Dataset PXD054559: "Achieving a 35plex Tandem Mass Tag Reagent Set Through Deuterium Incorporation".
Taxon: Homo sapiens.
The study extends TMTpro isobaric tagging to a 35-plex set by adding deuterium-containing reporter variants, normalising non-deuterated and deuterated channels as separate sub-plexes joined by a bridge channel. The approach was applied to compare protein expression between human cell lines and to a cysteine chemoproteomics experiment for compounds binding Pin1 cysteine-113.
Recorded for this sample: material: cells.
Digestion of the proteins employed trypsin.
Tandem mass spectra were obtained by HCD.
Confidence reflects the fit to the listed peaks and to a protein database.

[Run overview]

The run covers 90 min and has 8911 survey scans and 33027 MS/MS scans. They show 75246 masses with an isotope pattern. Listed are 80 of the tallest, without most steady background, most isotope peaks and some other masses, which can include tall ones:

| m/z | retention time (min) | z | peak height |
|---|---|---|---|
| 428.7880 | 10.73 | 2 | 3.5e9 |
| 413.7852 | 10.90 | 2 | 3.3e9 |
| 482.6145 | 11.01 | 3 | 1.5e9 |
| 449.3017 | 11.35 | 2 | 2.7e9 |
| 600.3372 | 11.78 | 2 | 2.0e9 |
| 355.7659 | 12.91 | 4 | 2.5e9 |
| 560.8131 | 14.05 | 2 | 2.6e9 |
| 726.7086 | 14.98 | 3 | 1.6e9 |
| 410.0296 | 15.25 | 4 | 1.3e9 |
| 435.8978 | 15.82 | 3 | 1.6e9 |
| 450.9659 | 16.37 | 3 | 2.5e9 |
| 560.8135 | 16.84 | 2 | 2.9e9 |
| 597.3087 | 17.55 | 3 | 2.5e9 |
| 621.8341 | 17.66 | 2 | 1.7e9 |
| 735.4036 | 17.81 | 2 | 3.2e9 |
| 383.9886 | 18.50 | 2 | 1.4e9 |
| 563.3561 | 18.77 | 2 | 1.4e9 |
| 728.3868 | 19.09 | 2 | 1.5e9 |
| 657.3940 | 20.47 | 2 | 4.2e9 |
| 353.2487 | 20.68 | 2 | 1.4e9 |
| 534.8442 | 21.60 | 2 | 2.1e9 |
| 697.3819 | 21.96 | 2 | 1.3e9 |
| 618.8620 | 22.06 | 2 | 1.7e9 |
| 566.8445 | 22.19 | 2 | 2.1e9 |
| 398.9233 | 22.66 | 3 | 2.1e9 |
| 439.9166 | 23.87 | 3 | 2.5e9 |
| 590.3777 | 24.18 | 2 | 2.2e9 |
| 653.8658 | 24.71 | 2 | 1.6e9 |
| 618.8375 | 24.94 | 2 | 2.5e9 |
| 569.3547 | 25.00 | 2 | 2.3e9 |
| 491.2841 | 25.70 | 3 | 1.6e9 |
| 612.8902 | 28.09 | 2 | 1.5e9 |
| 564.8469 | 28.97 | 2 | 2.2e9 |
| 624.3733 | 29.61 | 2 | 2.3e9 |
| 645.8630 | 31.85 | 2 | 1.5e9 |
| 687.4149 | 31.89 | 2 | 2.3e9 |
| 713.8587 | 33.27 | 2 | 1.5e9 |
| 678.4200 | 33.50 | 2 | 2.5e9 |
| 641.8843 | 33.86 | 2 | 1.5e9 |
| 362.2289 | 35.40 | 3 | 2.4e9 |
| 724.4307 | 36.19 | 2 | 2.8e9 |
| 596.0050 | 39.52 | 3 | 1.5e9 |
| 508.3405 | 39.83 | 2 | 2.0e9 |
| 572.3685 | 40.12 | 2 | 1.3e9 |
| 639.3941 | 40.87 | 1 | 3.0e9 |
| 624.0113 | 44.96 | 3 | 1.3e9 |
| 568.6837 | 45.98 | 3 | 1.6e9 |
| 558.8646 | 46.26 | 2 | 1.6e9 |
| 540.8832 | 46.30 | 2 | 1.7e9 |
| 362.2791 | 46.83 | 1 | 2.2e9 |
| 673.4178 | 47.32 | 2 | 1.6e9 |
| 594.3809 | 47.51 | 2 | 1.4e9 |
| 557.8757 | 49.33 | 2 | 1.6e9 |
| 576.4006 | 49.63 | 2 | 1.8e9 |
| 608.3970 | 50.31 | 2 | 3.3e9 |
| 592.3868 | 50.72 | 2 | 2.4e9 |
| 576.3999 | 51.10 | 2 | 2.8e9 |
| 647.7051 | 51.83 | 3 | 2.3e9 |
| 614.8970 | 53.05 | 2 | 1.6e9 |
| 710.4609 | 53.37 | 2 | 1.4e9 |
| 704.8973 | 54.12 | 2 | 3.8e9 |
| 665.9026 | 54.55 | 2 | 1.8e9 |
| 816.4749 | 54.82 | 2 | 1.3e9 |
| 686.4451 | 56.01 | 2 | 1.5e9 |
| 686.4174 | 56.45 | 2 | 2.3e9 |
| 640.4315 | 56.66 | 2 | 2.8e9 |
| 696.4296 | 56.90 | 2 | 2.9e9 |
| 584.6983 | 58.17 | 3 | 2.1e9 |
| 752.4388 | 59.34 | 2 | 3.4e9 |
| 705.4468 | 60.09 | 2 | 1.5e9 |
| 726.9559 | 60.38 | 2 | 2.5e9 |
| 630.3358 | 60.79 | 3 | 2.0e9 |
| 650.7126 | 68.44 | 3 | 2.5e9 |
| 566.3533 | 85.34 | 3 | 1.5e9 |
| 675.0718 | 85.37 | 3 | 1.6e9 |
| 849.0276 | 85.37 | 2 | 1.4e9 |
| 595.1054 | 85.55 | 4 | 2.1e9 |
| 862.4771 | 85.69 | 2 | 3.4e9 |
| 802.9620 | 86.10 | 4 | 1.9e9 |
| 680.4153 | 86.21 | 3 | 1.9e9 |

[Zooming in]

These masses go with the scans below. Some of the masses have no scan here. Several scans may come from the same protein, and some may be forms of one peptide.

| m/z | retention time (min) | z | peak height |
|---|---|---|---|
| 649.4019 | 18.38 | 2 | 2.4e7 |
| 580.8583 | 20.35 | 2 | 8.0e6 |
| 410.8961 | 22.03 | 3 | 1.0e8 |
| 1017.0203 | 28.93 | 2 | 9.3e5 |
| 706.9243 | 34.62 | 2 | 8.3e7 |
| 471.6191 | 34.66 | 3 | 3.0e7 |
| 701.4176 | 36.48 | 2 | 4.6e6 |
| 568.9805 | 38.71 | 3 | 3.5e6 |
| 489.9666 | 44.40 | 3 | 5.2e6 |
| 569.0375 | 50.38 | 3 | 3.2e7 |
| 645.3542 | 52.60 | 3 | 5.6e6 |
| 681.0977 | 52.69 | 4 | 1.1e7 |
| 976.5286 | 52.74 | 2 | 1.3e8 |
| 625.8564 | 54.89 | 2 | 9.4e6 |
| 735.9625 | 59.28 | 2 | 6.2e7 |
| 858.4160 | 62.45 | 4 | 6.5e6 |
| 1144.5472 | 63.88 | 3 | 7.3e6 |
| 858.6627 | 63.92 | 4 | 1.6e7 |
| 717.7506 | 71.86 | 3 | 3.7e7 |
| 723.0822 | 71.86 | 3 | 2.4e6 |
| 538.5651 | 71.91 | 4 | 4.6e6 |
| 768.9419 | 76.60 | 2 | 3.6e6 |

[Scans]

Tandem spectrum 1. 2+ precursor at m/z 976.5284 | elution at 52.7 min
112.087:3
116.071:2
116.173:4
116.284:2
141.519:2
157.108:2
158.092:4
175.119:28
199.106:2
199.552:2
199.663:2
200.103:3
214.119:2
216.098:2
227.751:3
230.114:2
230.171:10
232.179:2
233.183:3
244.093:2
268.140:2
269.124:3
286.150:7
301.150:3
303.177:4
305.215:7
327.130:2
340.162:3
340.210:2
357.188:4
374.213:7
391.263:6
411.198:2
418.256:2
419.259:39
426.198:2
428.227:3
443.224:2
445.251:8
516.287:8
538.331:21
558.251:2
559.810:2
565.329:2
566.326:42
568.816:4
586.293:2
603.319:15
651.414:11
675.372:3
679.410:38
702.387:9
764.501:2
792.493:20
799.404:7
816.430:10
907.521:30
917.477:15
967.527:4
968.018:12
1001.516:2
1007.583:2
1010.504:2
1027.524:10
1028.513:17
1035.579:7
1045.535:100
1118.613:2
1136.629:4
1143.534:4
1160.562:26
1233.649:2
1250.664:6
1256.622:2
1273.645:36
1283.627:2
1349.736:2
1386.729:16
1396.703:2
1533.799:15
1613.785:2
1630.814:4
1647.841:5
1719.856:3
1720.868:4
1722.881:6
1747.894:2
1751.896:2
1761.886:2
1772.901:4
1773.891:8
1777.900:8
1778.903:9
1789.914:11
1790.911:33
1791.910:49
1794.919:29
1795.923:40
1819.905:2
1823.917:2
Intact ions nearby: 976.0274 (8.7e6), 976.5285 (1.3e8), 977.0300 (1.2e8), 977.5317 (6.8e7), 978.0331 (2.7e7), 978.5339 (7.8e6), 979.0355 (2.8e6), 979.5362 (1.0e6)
Fragment ions: 175.12 is y1 +R, 303.18 is y2 +Q, 374.21 is y3 +A, 445.25 is y4 +A, 516.29 is y5 +A, 603.32 is y6 +S, 702.39 is y7 +V, 816.43 is y8 +N, 917.48 is y9 +T, 1045.54 is y10 +Q, 1160.56 is y11 +D, 1273.65 is y12 +L, 1386.73 is y13 +I, 1533.80 is y14 +F, 419.26 is b1 +[TMTpro]-N, 566.33 is b2 +F, 679.41 is b3 +I, 792.49 is b4 +L, 907.52 is b5 +D, 1035.58 is b6 +Q, 1136.63 is b7 +T, 1250.66 is b8 +N, 1349.74 is b9 +V, 157.11 is y1-H2O, 158.09 is y1-NH3, 286.15 is y2-NH3, 357.19 is y3-NH3, 428.23 is y4-NH3, 586.29 is y6-NH3, 799.40 is y8-NH3, 1027.52 is y10-H2O, 1028.51 is y10-NH3, 1143.53 is y11-NH3, 1256.62 is y12-NH3, 1118.61 is b7-H2O, 1233.65 is b8-NH3, 391.26 is a1, 538.33 is a2, 651.41 is a3, 764.50 is a4, 1007.58 is a6, 967.53 is p-H2O 2+, 968.02 is p-NH3 2+, 200.10 is AQ internal, 214.12 is NV internal, 216.10 is TN internal, 230.11 is QT internal, 244.09 is DQ internal, 301.15 is NVS internal, 443.22 is QTNV internal, 112.09 is imm. R-NH3, 305.22 is intact tag
Putative peptide: [TMTpro]-NFILDQTNVSAAAQR
Confidence in the match: confident
Also possible: none
Source protein: Heterogeneous nuclear ribonucleoprotein U (HNRNPU, Q00839)

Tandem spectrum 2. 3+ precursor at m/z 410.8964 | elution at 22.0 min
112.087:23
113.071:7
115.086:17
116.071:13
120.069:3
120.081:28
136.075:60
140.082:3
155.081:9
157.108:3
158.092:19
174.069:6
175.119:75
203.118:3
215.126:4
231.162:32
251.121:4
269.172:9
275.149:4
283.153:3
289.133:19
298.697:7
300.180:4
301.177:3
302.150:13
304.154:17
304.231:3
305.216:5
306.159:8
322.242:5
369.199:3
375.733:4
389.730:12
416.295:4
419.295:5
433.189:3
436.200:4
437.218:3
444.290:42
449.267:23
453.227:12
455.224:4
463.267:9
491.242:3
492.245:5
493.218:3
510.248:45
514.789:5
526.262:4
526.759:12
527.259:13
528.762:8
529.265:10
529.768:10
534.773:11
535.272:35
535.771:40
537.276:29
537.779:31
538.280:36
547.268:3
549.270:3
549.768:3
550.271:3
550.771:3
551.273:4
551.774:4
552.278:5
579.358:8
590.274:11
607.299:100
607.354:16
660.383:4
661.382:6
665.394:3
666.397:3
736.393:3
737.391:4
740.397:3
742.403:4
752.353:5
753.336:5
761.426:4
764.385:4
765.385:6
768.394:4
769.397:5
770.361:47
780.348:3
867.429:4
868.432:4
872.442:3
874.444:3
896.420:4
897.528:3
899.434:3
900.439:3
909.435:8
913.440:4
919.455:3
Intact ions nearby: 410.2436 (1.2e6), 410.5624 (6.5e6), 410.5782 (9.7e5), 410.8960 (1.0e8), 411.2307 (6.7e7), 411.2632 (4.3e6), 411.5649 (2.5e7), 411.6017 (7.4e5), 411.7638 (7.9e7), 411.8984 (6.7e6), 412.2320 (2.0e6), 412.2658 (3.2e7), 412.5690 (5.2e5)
Fragment ions: 175.12 is y1 +R, 306.16 is y2 +M, 453.23 is y3 +F, 510.25 is y4 +G, 607.30 is y5 +P, 304.15 is y5 2+, 770.36 is y6 +Y, 231.16 is b1 2+ +[TMTpro]-R, 389.73 is b4 2+ +YPG, 463.27 is b5 2+ +F, 157.11 is y1-H2O, 158.09 is y1-NH3, 289.13 is y2-NH3, 436.20 is y3-NH3, 493.22 is y4-NH3, 590.27 is y5-NH3, 753.34 is y6-NH3, 607.35 is b2-NH3, 761.43 is b4-NH3, 155.08 is PG internal, 302.15 is PGF internal, 433.19 is PGFM internal, 112.09 is imm. R-NH3, 120.08 is imm. F, 136.08 is imm. Y, 305.22 is intact tag
Putative peptide: [TMTpro]-RYPGFMR
Confidence in the match: confident
Also possible: none
Source protein: Serrate RNA effector molecule homolog (SRRT, Q9BXP5)

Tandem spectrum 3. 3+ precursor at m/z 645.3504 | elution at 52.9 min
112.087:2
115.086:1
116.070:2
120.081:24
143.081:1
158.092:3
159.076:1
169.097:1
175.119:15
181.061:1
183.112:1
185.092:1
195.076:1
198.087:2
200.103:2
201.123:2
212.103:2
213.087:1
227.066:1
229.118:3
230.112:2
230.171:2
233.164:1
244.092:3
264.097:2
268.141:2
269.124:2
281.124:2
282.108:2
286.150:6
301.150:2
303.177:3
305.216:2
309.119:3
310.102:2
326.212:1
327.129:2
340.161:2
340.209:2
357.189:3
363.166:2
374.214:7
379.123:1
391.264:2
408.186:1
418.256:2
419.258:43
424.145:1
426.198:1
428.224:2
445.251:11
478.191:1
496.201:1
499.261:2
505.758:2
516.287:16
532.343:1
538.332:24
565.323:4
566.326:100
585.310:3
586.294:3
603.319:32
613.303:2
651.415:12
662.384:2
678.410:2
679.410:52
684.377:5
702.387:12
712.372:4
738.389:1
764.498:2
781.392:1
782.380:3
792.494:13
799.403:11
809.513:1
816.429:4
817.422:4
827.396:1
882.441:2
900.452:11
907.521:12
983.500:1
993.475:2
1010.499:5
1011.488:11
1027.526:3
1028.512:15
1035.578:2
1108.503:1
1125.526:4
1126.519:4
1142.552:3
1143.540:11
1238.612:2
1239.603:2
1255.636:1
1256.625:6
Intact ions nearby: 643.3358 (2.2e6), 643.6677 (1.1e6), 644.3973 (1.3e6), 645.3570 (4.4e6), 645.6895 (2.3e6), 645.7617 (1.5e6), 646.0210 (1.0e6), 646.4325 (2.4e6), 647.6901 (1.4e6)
Relative to scan 1, this peptide measures about 18.01 Da lighter. Recurring here: that scan's y1, y2, y3, y4, y5, y6, y7 and y8. Moved by the same mass: scan 1's y10 to 1027.53, y11 to 1142.55, y12 to 1255.64.
Fragment ions: 175.12 is y1 +R, 303.18 is y2 +Q, 374.21 is y3 +A, 445.25 is y4 +A, 516.29 is y5 +A, 603.32 is y6 +S, 702.39 is y7 +V, 816.43 is y8 +N, 1027.53 is y10 +QT[Dehydrated], 1142.55 is y11 +D, 1255.64 is y12 +L, 419.26 is b1 +[TMTpro]-N, 566.33 is b2 +F, 679.41 is b3 +I, 792.49 is b4 +L, 907.52 is b5 +D, 1035.58 is b6 +Q, 158.09 is y1-NH3, 286.15 is y2-NH3, 357.19 is y3-NH3, 428.22 is y4-NH3, 499.26 is y5-NH3, 585.31 is y6-H2O, 586.29 is y6-NH3, 684.38 is y7-H2O, 799.40 is y8-NH3, 882.44 is y9-NH3, 1010.50 is y10-NH3, 505.76 is y10-NH3 2+, 1125.53 is y11-NH3, 1238.61 is y12-NH3, 662.38 is b3-NH3, 391.26 is a1, 538.33 is a2, 651.42 is a3, 764.50 is a4, 115.09 is AA-CO internal, 143.08 is AA internal, 159.08 is SA internal, 198.09 is T[Dehydrated]N internal, 200.10 is AQ internal, 201.12 is LD-CO internal, 212.10 is QT[Dehydrated] internal, 229.12 is LD internal, 230.11 is SAA internal, 244.09 is DQ internal, 301.15 is NVS internal, 309.12 is DQT[Dehydrated]-H2O internal, 327.13 is DQT[Dehydrated] internal, 112.09 is imm. R-NH3, 120.08 is imm. F, 305.22 is intact tag
Putative peptide: [TMTpro]-NFILDQT[Dehydrated]NVSAAAQR
Confidence in the match: fairly confident
Also possible: none
Source protein: Heterogeneous nuclear ribonucleoprotein U (HNRNPU, Q00839)

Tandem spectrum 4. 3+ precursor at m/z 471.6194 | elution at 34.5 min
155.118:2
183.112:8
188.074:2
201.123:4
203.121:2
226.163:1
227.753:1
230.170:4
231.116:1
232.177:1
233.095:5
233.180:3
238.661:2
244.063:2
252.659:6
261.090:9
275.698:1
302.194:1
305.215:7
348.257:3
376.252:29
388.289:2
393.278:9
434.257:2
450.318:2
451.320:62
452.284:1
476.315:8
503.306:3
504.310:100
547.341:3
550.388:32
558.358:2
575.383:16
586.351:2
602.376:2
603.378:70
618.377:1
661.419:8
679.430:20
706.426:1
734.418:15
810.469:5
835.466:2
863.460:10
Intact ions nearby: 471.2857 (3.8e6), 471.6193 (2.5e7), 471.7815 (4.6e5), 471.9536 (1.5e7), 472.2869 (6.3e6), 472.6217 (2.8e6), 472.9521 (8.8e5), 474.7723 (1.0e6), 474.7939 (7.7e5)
Fragment ions: 451.32 is y1 +K[TMTpro], 226.16 is y1 2+, 550.39 is y2 +V, 275.70 is y2 2+, 679.43 is y3 +E, 810.47 is y4 +M, 376.25 is b1 +[TMTpro]-A, 504.31 is b2 +Q, 603.38 is b3 +V, 734.42 is b4 +M, 863.46 is b5 +E, 661.42 is y3-H2O, 586.35 is b3-NH3, 348.26 is a1, 476.32 is a2, 575.38 is a3, 706.43 is a4, 835.47 is a5, 203.12 is VM-CO internal, 231.12 is VM internal, 233.10 is ME-CO internal, 261.09 is ME internal, 305.22 is intact tag
Putative peptide: [TMTpro]-AQVMEVK[TMTpro]
Confidence in the match: confident
Also possible: none
Source protein: Eukaryotic translation initiation factor 5B (EIF5B, O60841)

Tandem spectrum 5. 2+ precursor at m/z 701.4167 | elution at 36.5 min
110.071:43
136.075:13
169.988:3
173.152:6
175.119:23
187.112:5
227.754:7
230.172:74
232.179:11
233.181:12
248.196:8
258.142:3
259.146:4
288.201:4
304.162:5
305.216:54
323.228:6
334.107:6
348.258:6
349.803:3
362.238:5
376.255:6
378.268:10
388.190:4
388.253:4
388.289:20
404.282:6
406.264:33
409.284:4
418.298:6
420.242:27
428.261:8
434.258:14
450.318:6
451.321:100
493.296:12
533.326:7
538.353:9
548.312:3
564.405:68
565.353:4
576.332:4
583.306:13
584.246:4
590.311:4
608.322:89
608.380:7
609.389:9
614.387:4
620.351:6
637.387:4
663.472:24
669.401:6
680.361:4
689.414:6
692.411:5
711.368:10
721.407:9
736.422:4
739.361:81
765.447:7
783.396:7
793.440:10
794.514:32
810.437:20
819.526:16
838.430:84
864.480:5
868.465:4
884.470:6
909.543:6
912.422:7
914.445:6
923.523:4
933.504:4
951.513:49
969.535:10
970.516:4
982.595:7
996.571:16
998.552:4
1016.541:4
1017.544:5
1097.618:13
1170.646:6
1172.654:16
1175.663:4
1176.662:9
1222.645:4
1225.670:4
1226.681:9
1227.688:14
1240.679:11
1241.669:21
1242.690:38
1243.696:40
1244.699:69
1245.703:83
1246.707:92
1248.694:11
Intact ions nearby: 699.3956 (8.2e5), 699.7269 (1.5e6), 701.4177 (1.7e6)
Fragment ions: 451.32 is y1 +K[TMTpro], 564.41 is y2 +L, 663.47 is y3 +V, 794.51 is y4 +M, 909.54 is y5 +D, 996.57 is y6 +S, 406.26 is b1 +[TMTpro]-T, 493.30 is b2 +S, 608.32 is b3 +D, 739.36 is b4 +M, 838.43 is b5 +V, 951.51 is b6 +L, 590.31 is b3-H2O, 933.50 is b6-H2O, 378.27 is a1, 711.37 is a4, 810.44 is a5, 923.52 is a6, 692.41 is p-H2O 2+, 334.11 is SDM internal, 305.22 is intact tag
Putative peptide: [TMTpro]-TSDMVLK[TMTpro]
Confidence in the match: confident
Also possible: none
Source protein: Kinetochore-associated protein NSL1 homolog (NSL1, Q96IY1)

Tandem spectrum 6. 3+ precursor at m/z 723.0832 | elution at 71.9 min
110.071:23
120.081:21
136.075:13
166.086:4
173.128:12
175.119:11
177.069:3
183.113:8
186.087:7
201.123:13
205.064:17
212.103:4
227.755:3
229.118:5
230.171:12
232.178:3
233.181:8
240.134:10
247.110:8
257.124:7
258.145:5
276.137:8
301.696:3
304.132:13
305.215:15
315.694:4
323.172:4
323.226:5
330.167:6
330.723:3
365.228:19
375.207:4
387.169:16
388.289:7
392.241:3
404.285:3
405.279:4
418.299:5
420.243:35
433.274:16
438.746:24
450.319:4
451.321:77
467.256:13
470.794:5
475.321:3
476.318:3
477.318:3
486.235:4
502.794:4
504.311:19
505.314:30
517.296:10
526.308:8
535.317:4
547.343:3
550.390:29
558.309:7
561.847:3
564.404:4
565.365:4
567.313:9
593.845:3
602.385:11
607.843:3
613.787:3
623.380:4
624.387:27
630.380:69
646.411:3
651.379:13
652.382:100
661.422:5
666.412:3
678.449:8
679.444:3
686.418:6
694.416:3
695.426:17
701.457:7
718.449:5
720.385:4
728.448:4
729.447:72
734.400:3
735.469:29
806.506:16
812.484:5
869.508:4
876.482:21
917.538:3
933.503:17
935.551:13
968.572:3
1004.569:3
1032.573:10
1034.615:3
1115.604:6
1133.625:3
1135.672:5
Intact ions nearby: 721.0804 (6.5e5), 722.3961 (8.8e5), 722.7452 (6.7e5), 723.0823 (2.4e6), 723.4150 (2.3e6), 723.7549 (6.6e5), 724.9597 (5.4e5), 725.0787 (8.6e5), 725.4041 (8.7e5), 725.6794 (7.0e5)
Fragment ions: 451.32 is y1 +K[TMTpro], 550.39 is y2 +V, 678.45 is y3 +Q, 735.47 is y4 +G, 806.51 is y5 +A, 935.55 is y6 +E, 1034.62 is y7 +V, 1135.67 is y8 +T, 420.24 is b1 +[TMTpro]-D, 517.30 is b2 +P, 630.38 is b3 +I, 729.45 is b4 +V, 876.48 is b5 +M[Oxidation], 933.50 is b6 +G, 1032.57 is b7 +V, 1133.63 is b8 +T, 661.42 is y3-NH3, 718.45 is y4-NH3, 917.54 is y6-H2O, 812.48 is b5-CH4SO, 869.51 is b6-CH4SO, 968.57 is b7-CH4SO, 1115.60 is b8-H2O, 602.39 is a3, 701.46 is a4, 240.13 is GVT-H2O internal, 257.12 is AGQ internal, 258.15 is GVT internal, 304.13 is VM[Oxidation]G internal, 330.17 is TVE internal, 305.22 is intact tag
Putative peptide: [TMTpro]-DPIVM[Oxidation]GVTVEAGQVK[TMTpro]
Confidence in the match: confident
Also possible: none
Source protein: Eukaryotic translation initiation factor 5B (EIF5B, O60841)

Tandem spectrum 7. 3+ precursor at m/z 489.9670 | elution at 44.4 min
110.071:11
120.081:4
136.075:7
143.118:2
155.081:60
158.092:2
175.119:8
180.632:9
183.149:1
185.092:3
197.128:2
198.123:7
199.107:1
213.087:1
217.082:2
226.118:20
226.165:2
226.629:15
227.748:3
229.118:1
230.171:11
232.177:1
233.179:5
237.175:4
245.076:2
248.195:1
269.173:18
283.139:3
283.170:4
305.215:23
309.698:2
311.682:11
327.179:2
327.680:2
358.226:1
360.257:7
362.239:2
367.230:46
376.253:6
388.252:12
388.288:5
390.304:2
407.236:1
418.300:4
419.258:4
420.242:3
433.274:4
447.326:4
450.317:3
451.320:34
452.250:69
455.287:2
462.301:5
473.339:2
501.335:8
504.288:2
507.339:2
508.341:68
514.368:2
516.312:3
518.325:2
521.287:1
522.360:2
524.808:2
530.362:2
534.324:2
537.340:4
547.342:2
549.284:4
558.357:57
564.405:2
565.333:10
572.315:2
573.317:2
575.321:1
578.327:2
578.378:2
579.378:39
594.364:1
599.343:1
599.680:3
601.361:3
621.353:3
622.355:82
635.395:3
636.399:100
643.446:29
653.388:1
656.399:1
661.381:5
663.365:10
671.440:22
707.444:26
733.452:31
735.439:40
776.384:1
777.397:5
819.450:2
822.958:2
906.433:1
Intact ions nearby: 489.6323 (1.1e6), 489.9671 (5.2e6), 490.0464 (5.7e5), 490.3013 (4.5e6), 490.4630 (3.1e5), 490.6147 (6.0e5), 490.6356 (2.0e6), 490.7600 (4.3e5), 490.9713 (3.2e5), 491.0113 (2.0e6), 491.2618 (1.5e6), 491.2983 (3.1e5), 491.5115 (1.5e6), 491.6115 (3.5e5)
Fragment ions: 451.32 is y1 +K[TMTpro], 226.17 is y1 2+, 508.34 is y2 +G, 579.38 is y3 +A, 636.40 is y4 +G, 733.45 is y5 +P, 367.23 is y5 2+, 452.25 is b1 +[TMTpro]-M[Oxidation], 565.33 is b2 +I, 622.36 is b3 +G, 735.44 is b4 +L, 501.34 is b2-CH4SO, 558.36 is b3-CH4SO, 671.44 is b4-CH4SO, 537.34 is a2, 594.36 is a3, 707.44 is a4, 155.08 is PG internal, 226.12 is PGA internal, 283.14 is PGAG internal, 305.22 is intact tag
Putative peptide: [TMTpro]-M[Oxidation]IGLPGAGK[TMTpro]
Confidence in the match: confident
Also possible: none
Source protein: Heterogeneous nuclear ribonucleoprotein U (HNRNPU, Q00839)

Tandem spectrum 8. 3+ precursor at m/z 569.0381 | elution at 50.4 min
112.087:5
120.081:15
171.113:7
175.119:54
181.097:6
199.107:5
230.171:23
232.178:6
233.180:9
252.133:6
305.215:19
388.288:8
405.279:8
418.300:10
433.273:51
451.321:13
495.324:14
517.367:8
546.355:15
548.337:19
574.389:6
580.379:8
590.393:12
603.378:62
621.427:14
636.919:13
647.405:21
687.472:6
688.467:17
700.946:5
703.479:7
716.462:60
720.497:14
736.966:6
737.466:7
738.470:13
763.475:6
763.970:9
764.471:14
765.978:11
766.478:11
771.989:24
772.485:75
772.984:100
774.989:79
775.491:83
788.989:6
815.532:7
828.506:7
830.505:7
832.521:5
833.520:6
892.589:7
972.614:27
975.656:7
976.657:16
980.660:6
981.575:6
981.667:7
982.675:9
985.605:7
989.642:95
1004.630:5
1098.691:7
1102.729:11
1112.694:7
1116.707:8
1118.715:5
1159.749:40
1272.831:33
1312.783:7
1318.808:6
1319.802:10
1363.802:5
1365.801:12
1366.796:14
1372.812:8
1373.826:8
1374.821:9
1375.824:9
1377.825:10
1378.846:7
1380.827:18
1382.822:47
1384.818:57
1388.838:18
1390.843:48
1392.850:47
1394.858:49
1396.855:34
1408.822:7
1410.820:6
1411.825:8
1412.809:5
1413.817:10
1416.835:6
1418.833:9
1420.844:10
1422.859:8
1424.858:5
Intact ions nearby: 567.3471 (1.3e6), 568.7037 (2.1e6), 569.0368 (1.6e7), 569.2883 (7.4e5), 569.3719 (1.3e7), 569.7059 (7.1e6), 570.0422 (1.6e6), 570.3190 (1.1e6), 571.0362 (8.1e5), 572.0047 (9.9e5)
Fragment ions: 175.12 is y1 +R, 720.50 is y3 +LK[TMTpro], 892.59 is y5 +TA, 989.64 is y6 +P, 495.32 is y6 2+, 1102.73 is y7 +L, 1159.75 is y8 +G, 580.38 is y8 2+, 1272.83 is y9 +L, 636.92 is y9 2+, 433.27 is b1 +[TMTpro]-Q, 546.36 is b2 +L, 603.38 is b3 +G, 716.46 is b4 +L, 985.61 is b7 +PTA, 1098.69 is b8 +L, 590.39 is y2-NH3, 703.48 is y3-NH3, 972.61 is y6-NH3, 405.28 is a1, 688.47 is a4, 815.53 is PTALK[TMTpro] internal, 112.09 is imm. R-NH3, 305.22 is intact tag
Putative peptide: [TMTpro]-QLGLPTALK[TMTpro]R
Confidence in the match: confident
Also possible: none
Source protein: mRNA turnover protein 4 homolog (MRTO4, Q9UKD2)

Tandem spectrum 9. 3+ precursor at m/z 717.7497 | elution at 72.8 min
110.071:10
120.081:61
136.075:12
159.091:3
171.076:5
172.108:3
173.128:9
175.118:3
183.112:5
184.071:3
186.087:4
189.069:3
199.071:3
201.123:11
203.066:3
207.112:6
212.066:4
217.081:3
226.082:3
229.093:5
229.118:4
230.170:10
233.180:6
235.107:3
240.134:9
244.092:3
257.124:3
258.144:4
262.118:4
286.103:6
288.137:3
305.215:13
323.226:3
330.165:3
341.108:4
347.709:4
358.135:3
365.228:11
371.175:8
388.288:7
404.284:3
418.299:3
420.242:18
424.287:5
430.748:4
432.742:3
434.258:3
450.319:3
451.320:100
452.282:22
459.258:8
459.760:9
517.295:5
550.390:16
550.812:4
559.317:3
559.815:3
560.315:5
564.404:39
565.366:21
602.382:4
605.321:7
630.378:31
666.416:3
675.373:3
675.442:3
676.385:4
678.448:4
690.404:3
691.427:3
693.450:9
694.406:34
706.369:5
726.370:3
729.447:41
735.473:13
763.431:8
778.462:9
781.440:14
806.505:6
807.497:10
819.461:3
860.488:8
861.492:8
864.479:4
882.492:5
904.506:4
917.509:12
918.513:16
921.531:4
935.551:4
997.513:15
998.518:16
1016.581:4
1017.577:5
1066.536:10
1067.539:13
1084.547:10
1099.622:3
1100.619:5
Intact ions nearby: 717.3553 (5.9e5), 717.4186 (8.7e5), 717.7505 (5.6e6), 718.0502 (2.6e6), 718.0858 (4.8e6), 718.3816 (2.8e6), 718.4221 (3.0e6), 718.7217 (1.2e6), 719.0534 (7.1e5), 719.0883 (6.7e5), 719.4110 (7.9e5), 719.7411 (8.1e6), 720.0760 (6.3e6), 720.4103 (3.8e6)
Relative to scan 6, this peptide measures about 16.00 Da lighter. The peaks in common include scan 6's b3, b4, y1, y2, y3, y4, y5 and y6. Moved by the same mass: scan 6's b5 to 860.49, b6 to 917.51, b7 to 1016.58.
Fragment ions: 451.32 is y1 +K[TMTpro], 550.39 is y2 +V, 678.45 is y3 +Q, 735.47 is y4 +G, 806.51 is y5 +A, 935.55 is y6 +E, 420.24 is b1 +[TMTpro]-D, 517.30 is b2 +P, 630.38 is b3 +I, 729.45 is b4 +V, 860.49 is b5 +M, 917.51 is b6 +G, 1016.58 is b7 +V, 1099.62 is b8-H2O, 602.38 is a3, 240.13 is GVT-H2O internal, 257.12 is AGQ internal, 258.14 is GVT internal, 288.14 is VMG internal, 330.17 is TVE internal, 305.22 is intact tag, 861.49 is b5 isotope
Putative peptide: [TMTpro]-DPIVMGVTVEAGQVK[TMTpro]
Confidence in the match: confident
Also possible: none
Source protein: Eukaryotic translation initiation factor 5B (EIF5B, O60841)

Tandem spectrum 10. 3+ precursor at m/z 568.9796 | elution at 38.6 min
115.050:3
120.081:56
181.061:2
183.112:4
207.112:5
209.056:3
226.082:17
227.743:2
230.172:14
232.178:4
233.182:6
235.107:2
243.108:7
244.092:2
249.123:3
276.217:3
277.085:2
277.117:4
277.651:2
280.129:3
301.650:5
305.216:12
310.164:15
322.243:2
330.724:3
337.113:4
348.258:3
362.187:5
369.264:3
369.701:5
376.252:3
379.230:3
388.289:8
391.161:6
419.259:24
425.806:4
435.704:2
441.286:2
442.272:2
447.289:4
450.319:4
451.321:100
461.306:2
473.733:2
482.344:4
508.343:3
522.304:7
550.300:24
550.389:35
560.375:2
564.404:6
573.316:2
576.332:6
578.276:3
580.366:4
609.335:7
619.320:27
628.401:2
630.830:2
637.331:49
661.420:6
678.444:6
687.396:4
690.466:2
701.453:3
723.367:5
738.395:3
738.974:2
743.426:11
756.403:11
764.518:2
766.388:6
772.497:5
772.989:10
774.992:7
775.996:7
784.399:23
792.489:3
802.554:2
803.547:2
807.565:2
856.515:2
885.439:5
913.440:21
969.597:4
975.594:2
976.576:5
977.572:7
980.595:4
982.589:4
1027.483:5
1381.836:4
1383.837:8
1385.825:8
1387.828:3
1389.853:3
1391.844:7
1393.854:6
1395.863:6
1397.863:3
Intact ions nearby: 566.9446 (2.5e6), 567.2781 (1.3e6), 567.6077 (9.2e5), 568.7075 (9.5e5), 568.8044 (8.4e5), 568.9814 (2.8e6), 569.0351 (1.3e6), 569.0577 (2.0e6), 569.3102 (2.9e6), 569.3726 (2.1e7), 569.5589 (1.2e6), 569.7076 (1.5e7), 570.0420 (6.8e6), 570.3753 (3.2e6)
Fragment ions: 451.32 is y1 +K[TMTpro], 550.39 is y2 +V, 678.44 is y3 +Q, 792.49 is y4 +N, 419.26 is b1 +[TMTpro]-N, 550.30 is b2 +M, 637.33 is b3 +S, 784.40 is b4 +F, 913.44 is b5 +E, 1027.48 is b6 +N, 661.42 is y3-NH3, 619.32 is b3-H2O, 766.39 is b4-H2O, 522.30 is a2, 609.34 is a3, 756.40 is a4, 207.11 is SF-CO internal, 226.08 is EN-H2O internal, 235.11 is SF internal, 243.11 is NQ internal, 244.09 is EN internal, 249.12 is FE-CO internal, 277.12 is FE internal, 391.16 is FEN internal, 120.08 is imm. F, 305.22 is intact tag
Putative peptide: [TMTpro]-NMSFENQVK[TMTpro]
Confidence in the match: confident
Also possible: none
Source protein: Intraflagellar transport protein 74 homolog (IFT74, Q96LB3)

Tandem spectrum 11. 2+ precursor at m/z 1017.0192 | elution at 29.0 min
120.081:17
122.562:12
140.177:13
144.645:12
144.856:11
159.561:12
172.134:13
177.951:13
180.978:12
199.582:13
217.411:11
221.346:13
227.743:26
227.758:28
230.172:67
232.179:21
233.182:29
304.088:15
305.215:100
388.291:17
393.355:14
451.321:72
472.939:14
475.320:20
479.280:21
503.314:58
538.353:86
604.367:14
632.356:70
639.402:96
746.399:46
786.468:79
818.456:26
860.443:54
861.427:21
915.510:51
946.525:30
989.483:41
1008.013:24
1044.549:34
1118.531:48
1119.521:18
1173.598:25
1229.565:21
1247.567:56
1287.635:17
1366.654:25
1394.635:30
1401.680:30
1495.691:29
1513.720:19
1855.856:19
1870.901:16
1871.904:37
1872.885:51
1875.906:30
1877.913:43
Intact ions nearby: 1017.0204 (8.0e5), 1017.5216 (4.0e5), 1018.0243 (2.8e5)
Fragment ions: 451.32 is y1 +K[TMTpro], 538.35 is y2 +S, 639.40 is y3 +T, 786.47 is y4 +F, 915.51 is y5 +E, 1044.55 is y6 +E, 1173.60 is y7 +E, 1287.64 is y8 +N, 1401.68 is y9 +N, 503.31 is b2 +[TMTpro]-PT, 632.36 is b3 +E, 746.40 is b4 +N, 860.44 is b5 +N, 989.48 is b6 +E, 1118.53 is b7 +E, 1247.57 is b8 +E, 1394.64 is b9 +F, 1495.69 is b10 +T, 1229.57 is b8-H2O, 475.32 is a2, 604.37 is a3, 1008.01 is p-H2O 2+, 120.08 is imm. F, 305.22 is intact tag
Putative peptide: [TMTpro]-PTENNEEEFTSK[TMTpro]
Confidence in the match: confident
Also possible: none
Source protein: Eukaryotic translation initiation factor 5B (EIF5B, O60841)

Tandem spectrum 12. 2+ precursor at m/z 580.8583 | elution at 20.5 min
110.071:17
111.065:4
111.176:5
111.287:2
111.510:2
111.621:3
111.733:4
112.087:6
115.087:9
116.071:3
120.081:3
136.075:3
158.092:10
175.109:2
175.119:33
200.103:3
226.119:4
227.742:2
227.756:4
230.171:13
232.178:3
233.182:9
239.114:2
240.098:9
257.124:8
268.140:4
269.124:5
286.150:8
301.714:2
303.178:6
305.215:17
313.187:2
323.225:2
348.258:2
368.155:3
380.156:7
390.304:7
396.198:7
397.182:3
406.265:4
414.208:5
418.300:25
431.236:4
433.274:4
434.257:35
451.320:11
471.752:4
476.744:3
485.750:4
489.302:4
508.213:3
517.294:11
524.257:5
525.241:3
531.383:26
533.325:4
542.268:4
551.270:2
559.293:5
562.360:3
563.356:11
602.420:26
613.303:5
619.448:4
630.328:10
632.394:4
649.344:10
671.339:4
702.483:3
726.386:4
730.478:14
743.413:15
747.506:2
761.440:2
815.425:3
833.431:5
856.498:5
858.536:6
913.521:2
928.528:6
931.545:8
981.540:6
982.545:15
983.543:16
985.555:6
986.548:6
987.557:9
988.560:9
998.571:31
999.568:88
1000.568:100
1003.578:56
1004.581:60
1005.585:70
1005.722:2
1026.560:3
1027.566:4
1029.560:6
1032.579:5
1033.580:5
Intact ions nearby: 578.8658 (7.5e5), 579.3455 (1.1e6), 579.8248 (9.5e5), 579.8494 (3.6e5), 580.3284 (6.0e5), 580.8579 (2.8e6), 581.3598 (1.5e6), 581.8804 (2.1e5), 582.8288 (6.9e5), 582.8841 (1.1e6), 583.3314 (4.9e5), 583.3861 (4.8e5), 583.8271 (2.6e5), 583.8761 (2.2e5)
Fragment ions: 175.12 is y1 +R, 303.18 is y2 +Q, 431.24 is y3 +Q, 559.29 is y4 +Q, 630.33 is y5 +A, 743.41 is y6 +L, 418.30 is b1 +[TMTpro]-L, 531.38 is b2 +L, 602.42 is b3 +A, 730.48 is b4 +Q, 858.54 is b5 +Q, 158.09 is y1-NH3, 286.15 is y2-NH3, 414.21 is y3-NH3, 542.27 is y4-NH3, 613.30 is y5-NH3, 726.39 is y6-NH3, 390.30 is a1, 702.48 is a4, 313.19 is LAQ internal, 112.09 is imm. R-NH3, 305.22 is intact tag
Putative peptide: [TMTpro]-LLAQQQR
Confidence in the match: confident
Also possible: none
Source protein: Trinucleotide repeat-containing gene 6A protein (TNRC6A, Q8NDV7)

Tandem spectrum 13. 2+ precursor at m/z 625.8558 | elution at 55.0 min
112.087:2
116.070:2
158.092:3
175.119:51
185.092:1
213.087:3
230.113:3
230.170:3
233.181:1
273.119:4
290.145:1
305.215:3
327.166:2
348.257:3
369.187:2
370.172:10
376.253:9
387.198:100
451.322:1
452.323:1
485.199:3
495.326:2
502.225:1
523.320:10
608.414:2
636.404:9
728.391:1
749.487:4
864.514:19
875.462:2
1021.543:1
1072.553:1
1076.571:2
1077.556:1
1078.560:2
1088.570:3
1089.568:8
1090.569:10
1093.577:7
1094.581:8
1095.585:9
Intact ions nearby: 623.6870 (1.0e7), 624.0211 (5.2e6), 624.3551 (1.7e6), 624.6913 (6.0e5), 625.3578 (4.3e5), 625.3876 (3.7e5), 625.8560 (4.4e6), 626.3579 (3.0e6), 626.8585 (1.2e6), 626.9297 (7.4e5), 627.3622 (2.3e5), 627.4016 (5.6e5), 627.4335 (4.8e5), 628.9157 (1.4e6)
Fragment ions: 175.12 is y1 +R, 290.15 is y2 +D, 387.20 is y3 +P, 502.23 is y4 +D, 728.39 is y6 +LL, 875.46 is y7 +F, 376.25 is b1 +[TMTpro]-A, 523.32 is b2 +F, 636.40 is b3 +L, 749.49 is b4 +L, 864.51 is b5 +D, 158.09 is y1-NH3, 273.12 is y2-NH3, 369.19 is y3-H2O, 370.17 is y3-NH3, 485.20 is y4-NH3, 348.26 is a1, 495.33 is a2, 608.41 is a3, 185.09 is DP-CO internal, 213.09 is DP internal, 112.09 is imm. R-NH3, 305.22 is intact tag
Putative peptide: [TMTpro]-AFLLDPDR
Confidence in the match: confident
Also possible: none
Source protein: Protein HGH1 homolog (HGH1, Q9BTY7)

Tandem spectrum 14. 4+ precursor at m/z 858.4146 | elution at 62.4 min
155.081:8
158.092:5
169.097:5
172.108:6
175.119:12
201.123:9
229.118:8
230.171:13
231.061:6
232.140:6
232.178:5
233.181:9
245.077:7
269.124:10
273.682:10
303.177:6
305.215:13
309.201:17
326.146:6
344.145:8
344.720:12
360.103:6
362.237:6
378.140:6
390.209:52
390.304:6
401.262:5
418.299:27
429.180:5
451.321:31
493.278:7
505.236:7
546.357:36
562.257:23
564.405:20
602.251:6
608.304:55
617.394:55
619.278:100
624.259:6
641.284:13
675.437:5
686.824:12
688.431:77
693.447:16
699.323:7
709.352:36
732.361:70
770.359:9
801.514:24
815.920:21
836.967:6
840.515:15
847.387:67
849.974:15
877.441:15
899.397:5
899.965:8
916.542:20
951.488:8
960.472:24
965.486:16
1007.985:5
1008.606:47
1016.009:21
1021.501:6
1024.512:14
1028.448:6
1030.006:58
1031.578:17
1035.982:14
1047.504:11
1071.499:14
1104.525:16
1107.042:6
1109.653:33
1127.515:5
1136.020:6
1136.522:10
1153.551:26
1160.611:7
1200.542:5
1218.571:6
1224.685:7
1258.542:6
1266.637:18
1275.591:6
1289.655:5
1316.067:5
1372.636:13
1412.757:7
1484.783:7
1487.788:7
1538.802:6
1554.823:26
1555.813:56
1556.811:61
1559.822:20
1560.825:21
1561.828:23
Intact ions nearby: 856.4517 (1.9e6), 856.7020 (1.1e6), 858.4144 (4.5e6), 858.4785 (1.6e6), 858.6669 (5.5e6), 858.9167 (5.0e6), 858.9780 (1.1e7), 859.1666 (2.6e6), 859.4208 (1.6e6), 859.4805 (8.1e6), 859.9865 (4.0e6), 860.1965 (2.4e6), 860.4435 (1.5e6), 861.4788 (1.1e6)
Fragment ions: 175.12 is y1 +R, 232.14 is y2 +G, 303.18 is y3 +A, 390.21 is y4 +S, 505.24 is y5 +D, 562.26 is y6 +G, 619.28 is y7 +G, 732.36 is y8 +L, 847.39 is y9 +D, 960.47 is y10 +L, 1047.50 is y11 +S, 1104.53 is y12 +G, 1218.57 is y13 +N, 1275.59 is y14 +G, 1372.64 is y15 +P, 686.82 is y15 2+, 1035.98 is y22 2+, 1071.50 is y23 2+ +A, 1136.02 is y24 2+ +E, 1200.54 is y25 2+ +E, 418.30 is b1 +[TMTpro]-L, 546.36 is b2 +Q, 617.39 is b3 +A, 688.43 is b4 +A, 801.51 is b5 +L, 916.54 is b6 +D, 1160.61 is b8 +DE, 1289.66 is b9 +E, 815.92 is b13 2+, 899.97 is b15 2+ +PA, 965.49 is b16 2+ +M, 1030.01 is b17 2+ +E, 1107.04 is b19 2+ +PG, 158.09 is y1-NH3, 602.25 is y7-NH3, 1127.52 is y24-NH3 2+, 1021.50 is b17-NH3 2+, 390.30 is a1, 155.08 is PG internal, 169.10 is PA internal, 201.12 is SL internal, 229.12 is LD internal, 231.06 is DD internal, 245.08 is DE internal, 269.12 is PGN internal, 326.15 is PGNG internal, 344.15 is LDD internal, 360.10 is DDE internal, 429.18 is PAME internal, 305.22 is intact tag, 1136.52 is y24 2+ isotope
Putative peptide: [TMTpro]-LQAALDDEEAGGRPAMEPGNGSLDLGGDSAGR
Confidence in the match: confident
Also possible: none
Source protein: Heterogeneous nuclear ribonucleoprotein U (HNRNPU, Q00839)

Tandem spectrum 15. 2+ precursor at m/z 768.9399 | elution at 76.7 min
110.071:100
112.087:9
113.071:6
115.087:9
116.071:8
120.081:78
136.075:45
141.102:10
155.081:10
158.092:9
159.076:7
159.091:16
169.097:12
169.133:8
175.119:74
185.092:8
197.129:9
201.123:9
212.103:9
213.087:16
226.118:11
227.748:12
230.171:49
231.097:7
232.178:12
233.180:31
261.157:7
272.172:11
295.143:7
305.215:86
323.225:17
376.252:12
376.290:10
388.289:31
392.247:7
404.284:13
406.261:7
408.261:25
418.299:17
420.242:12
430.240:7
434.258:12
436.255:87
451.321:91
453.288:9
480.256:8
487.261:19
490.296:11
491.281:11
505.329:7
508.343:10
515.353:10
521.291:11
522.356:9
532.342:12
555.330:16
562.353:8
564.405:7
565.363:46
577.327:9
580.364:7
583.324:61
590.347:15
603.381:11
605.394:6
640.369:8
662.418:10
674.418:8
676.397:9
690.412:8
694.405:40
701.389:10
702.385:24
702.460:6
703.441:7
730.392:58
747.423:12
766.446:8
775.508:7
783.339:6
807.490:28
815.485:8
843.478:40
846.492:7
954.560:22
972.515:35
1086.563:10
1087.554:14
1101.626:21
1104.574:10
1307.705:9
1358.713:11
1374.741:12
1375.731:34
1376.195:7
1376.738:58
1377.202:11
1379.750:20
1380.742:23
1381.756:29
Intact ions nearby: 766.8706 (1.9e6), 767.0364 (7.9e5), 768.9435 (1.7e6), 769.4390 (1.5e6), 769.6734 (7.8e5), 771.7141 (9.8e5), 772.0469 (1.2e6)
Fragment ions: 451.32 is y1 +K[TMTpro], 565.36 is y2 +N, 694.41 is y3 +E, 807.49 is y4 +L, 954.56 is y5 +F, 1101.63 is y6 +F, 436.26 is b1 +[TMTpro]-M, 583.32 is b2 +F, 730.39 is b3 +F, 843.48 is b4 +L, 972.52 is b5 +E, 1086.56 is b6 +N, 676.40 is y3-H2O, 408.26 is a1, 555.33 is a2, 815.49 is a4, 120.08 is imm. F, 305.22 is intact tag
Putative peptide: [TMTpro]-MFFLENK[TMTpro]
Confidence in the match: confident
Also possible: none
Source protein: E3 ubiquitin-protein ligase RNF216 (RNF216, Q9NWF9)

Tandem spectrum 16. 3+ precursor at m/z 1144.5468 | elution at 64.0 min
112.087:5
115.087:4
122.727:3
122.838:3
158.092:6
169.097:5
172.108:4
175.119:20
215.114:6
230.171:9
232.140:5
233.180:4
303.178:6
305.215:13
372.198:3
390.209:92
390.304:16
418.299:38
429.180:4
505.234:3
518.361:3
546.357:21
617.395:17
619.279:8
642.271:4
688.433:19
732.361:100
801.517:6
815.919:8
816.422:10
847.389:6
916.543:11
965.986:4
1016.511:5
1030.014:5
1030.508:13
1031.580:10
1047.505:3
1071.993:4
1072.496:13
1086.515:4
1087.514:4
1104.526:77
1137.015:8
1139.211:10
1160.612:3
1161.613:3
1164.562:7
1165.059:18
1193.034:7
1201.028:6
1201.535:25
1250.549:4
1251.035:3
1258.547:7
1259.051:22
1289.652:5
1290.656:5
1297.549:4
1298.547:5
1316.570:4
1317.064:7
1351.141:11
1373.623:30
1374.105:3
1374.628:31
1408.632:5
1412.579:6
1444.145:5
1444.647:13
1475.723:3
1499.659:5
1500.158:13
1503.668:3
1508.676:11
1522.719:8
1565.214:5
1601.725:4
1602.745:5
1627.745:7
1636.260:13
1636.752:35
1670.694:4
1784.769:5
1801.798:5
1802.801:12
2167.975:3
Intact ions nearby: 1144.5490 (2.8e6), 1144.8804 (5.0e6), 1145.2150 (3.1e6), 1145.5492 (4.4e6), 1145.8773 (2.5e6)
Compared with scan 14, the neutral mass is about 0.99 Da heavier. The peaks in common include scan 14's y3, y4, y5, y7, y8, y9, y11 and y12. Shifted by that mass, divided by the ion's charge: scan 14's y15 to 1373.62, y23 2+ to 1071.99, y25 2+ to 1201.03.
Fragment ions: 175.12 is y1 +R, 232.14 is y2 +G, 303.18 is y3 +A, 390.21 is y4 +S, 505.23 is y5 +D, 619.28 is y7 +GG, 732.36 is y8 +L, 847.39 is y9 +D, 1047.51 is y11 +SL, 1104.53 is y12 +G, 1373.62 is y15 +PGN[Deamidated], 1801.80 is y19, 1071.99 is y23 2+, 1201.03 is y25 2+ +EE, 1258.55 is y26 2+ +D, 418.30 is b1 +[TMTpro]-L, 546.36 is b2 +Q, 617.40 is b3 +A, 688.43 is b4 +A, 801.52 is b5 +L, 916.54 is b6 +D, 1031.58 is b7 +D, 1160.61 is b8 +E, 1289.65 is b9 +E, 815.92 is b13 2+, 1030.01 is b17 2+, 1164.56 is b20 2+ +PGN[Deamidated], 1565.21 is b29 2+, 158.09 is y1-NH3, 215.11 is y2-NH3, 372.20 is y4-H2O, 1086.52 is y12-H2O, 1087.51 is y12-NH3, 1201.54 is y13-H2O, 1784.77 is y19-NH3, 390.30 is a1, 518.36 is a2, 169.10 is PA internal, 429.18 is PAME internal, 112.09 is imm. R-NH3, 305.22 is intact tag, 816.42 is b13 2+ isotope, 1030.51 is b17 2+ isotope, 1161.61 is b8 isotope, 1165.06 is b20 2+ isotope, 1290.66 is b9 isotope, 1374.63 is y15 isotope
Putative peptide: [TMTpro]-LQAALDDEEAGGRPAMEPGN[Deamidated]GSLDLGGDSAGR
Confidence in the match: confident
Also possible: none
Source protein: Heterogeneous nuclear ribonucleoprotein U (HNRNPU, Q00839)

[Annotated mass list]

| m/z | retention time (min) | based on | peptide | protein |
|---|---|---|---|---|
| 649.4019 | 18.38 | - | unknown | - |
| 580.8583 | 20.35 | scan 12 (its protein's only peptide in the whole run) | [TMTpro]-LLAQQQR | TNRC6A (rests on one peptide) |
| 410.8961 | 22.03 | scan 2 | [TMTpro]-RYPGFMR | SRRT |
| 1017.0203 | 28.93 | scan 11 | [TMTpro]-PTENNEEEFTSK[TMTpro] | EIF5B |
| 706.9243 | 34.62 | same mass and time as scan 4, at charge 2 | [TMTpro]-AQVMEVK[TMTpro] | EIF5B |
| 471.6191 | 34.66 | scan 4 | [TMTpro]-AQVMEVK[TMTpro] | EIF5B |
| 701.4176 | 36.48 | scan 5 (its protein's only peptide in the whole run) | [TMTpro]-TSDMVLK[TMTpro] | NSL1 (rests on one peptide) |
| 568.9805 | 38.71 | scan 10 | [TMTpro]-NMSFENQVK[TMTpro] | IFT74 |
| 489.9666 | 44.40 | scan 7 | [TMTpro]-M[Oxidation]IGLPGAGK[TMTpro] | HNRNPU |
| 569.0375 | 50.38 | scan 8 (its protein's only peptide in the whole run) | [TMTpro]-QLGLPTALK[TMTpro]R | MRTO4 (rests on one peptide) |
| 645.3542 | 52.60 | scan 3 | [TMTpro]-NFILDQT[Dehydrated]NVSAAAQR | HNRNPU |
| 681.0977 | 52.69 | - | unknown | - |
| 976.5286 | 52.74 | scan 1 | [TMTpro]-NFILDQTNVSAAAQR | HNRNPU |
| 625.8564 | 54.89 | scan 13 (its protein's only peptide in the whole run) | [TMTpro]-AFLLDPDR | HGH1 (rests on one peptide) |
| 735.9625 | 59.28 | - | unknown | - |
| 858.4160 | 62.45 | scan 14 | [TMTpro]-LQAALDDEEAGGRPAMEPGNGSLDLGGDSAGR | HNRNPU |
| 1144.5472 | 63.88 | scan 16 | [TMTpro]-LQAALDDEEAGGRPAMEPGN[Deamidated]GSLDLGGDSAGR | HNRNPU |
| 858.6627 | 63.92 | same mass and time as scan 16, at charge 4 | [TMTpro]-LQAALDDEEAGGRPAMEPGN[Deamidated]GSLDLGGDSAGR | HNRNPU |
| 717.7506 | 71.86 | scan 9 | [TMTpro]-DPIVMGVTVEAGQVK[TMTpro] | EIF5B |
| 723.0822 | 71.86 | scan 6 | [TMTpro]-DPIVM[Oxidation]GVTVEAGQVK[TMTpro] | EIF5B |
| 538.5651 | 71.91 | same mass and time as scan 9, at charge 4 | [TMTpro]-DPIVMGVTVEAGQVK[TMTpro] | EIF5B |
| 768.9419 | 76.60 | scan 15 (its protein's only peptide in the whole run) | [TMTpro]-MFFLENK[TMTpro] | RNF216 (rests on one peptide) |

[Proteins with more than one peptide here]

- Scans 1, 3, 7, 14 and 16: 3 peptides of Heterogeneous nuclear ribonucleoprotein U (HNRNPU, Q00839). These scans cover residues 38-69, 502-510 and 576-590 of its 825 residues.
- Scans 4, 6, 9 and 11: 3 peptides of Eukaryotic translation initiation factor 5B (EIF5B, O60841). These scans cover residues 83-94, 858-864 and 1106-1120 of its 1220 residues.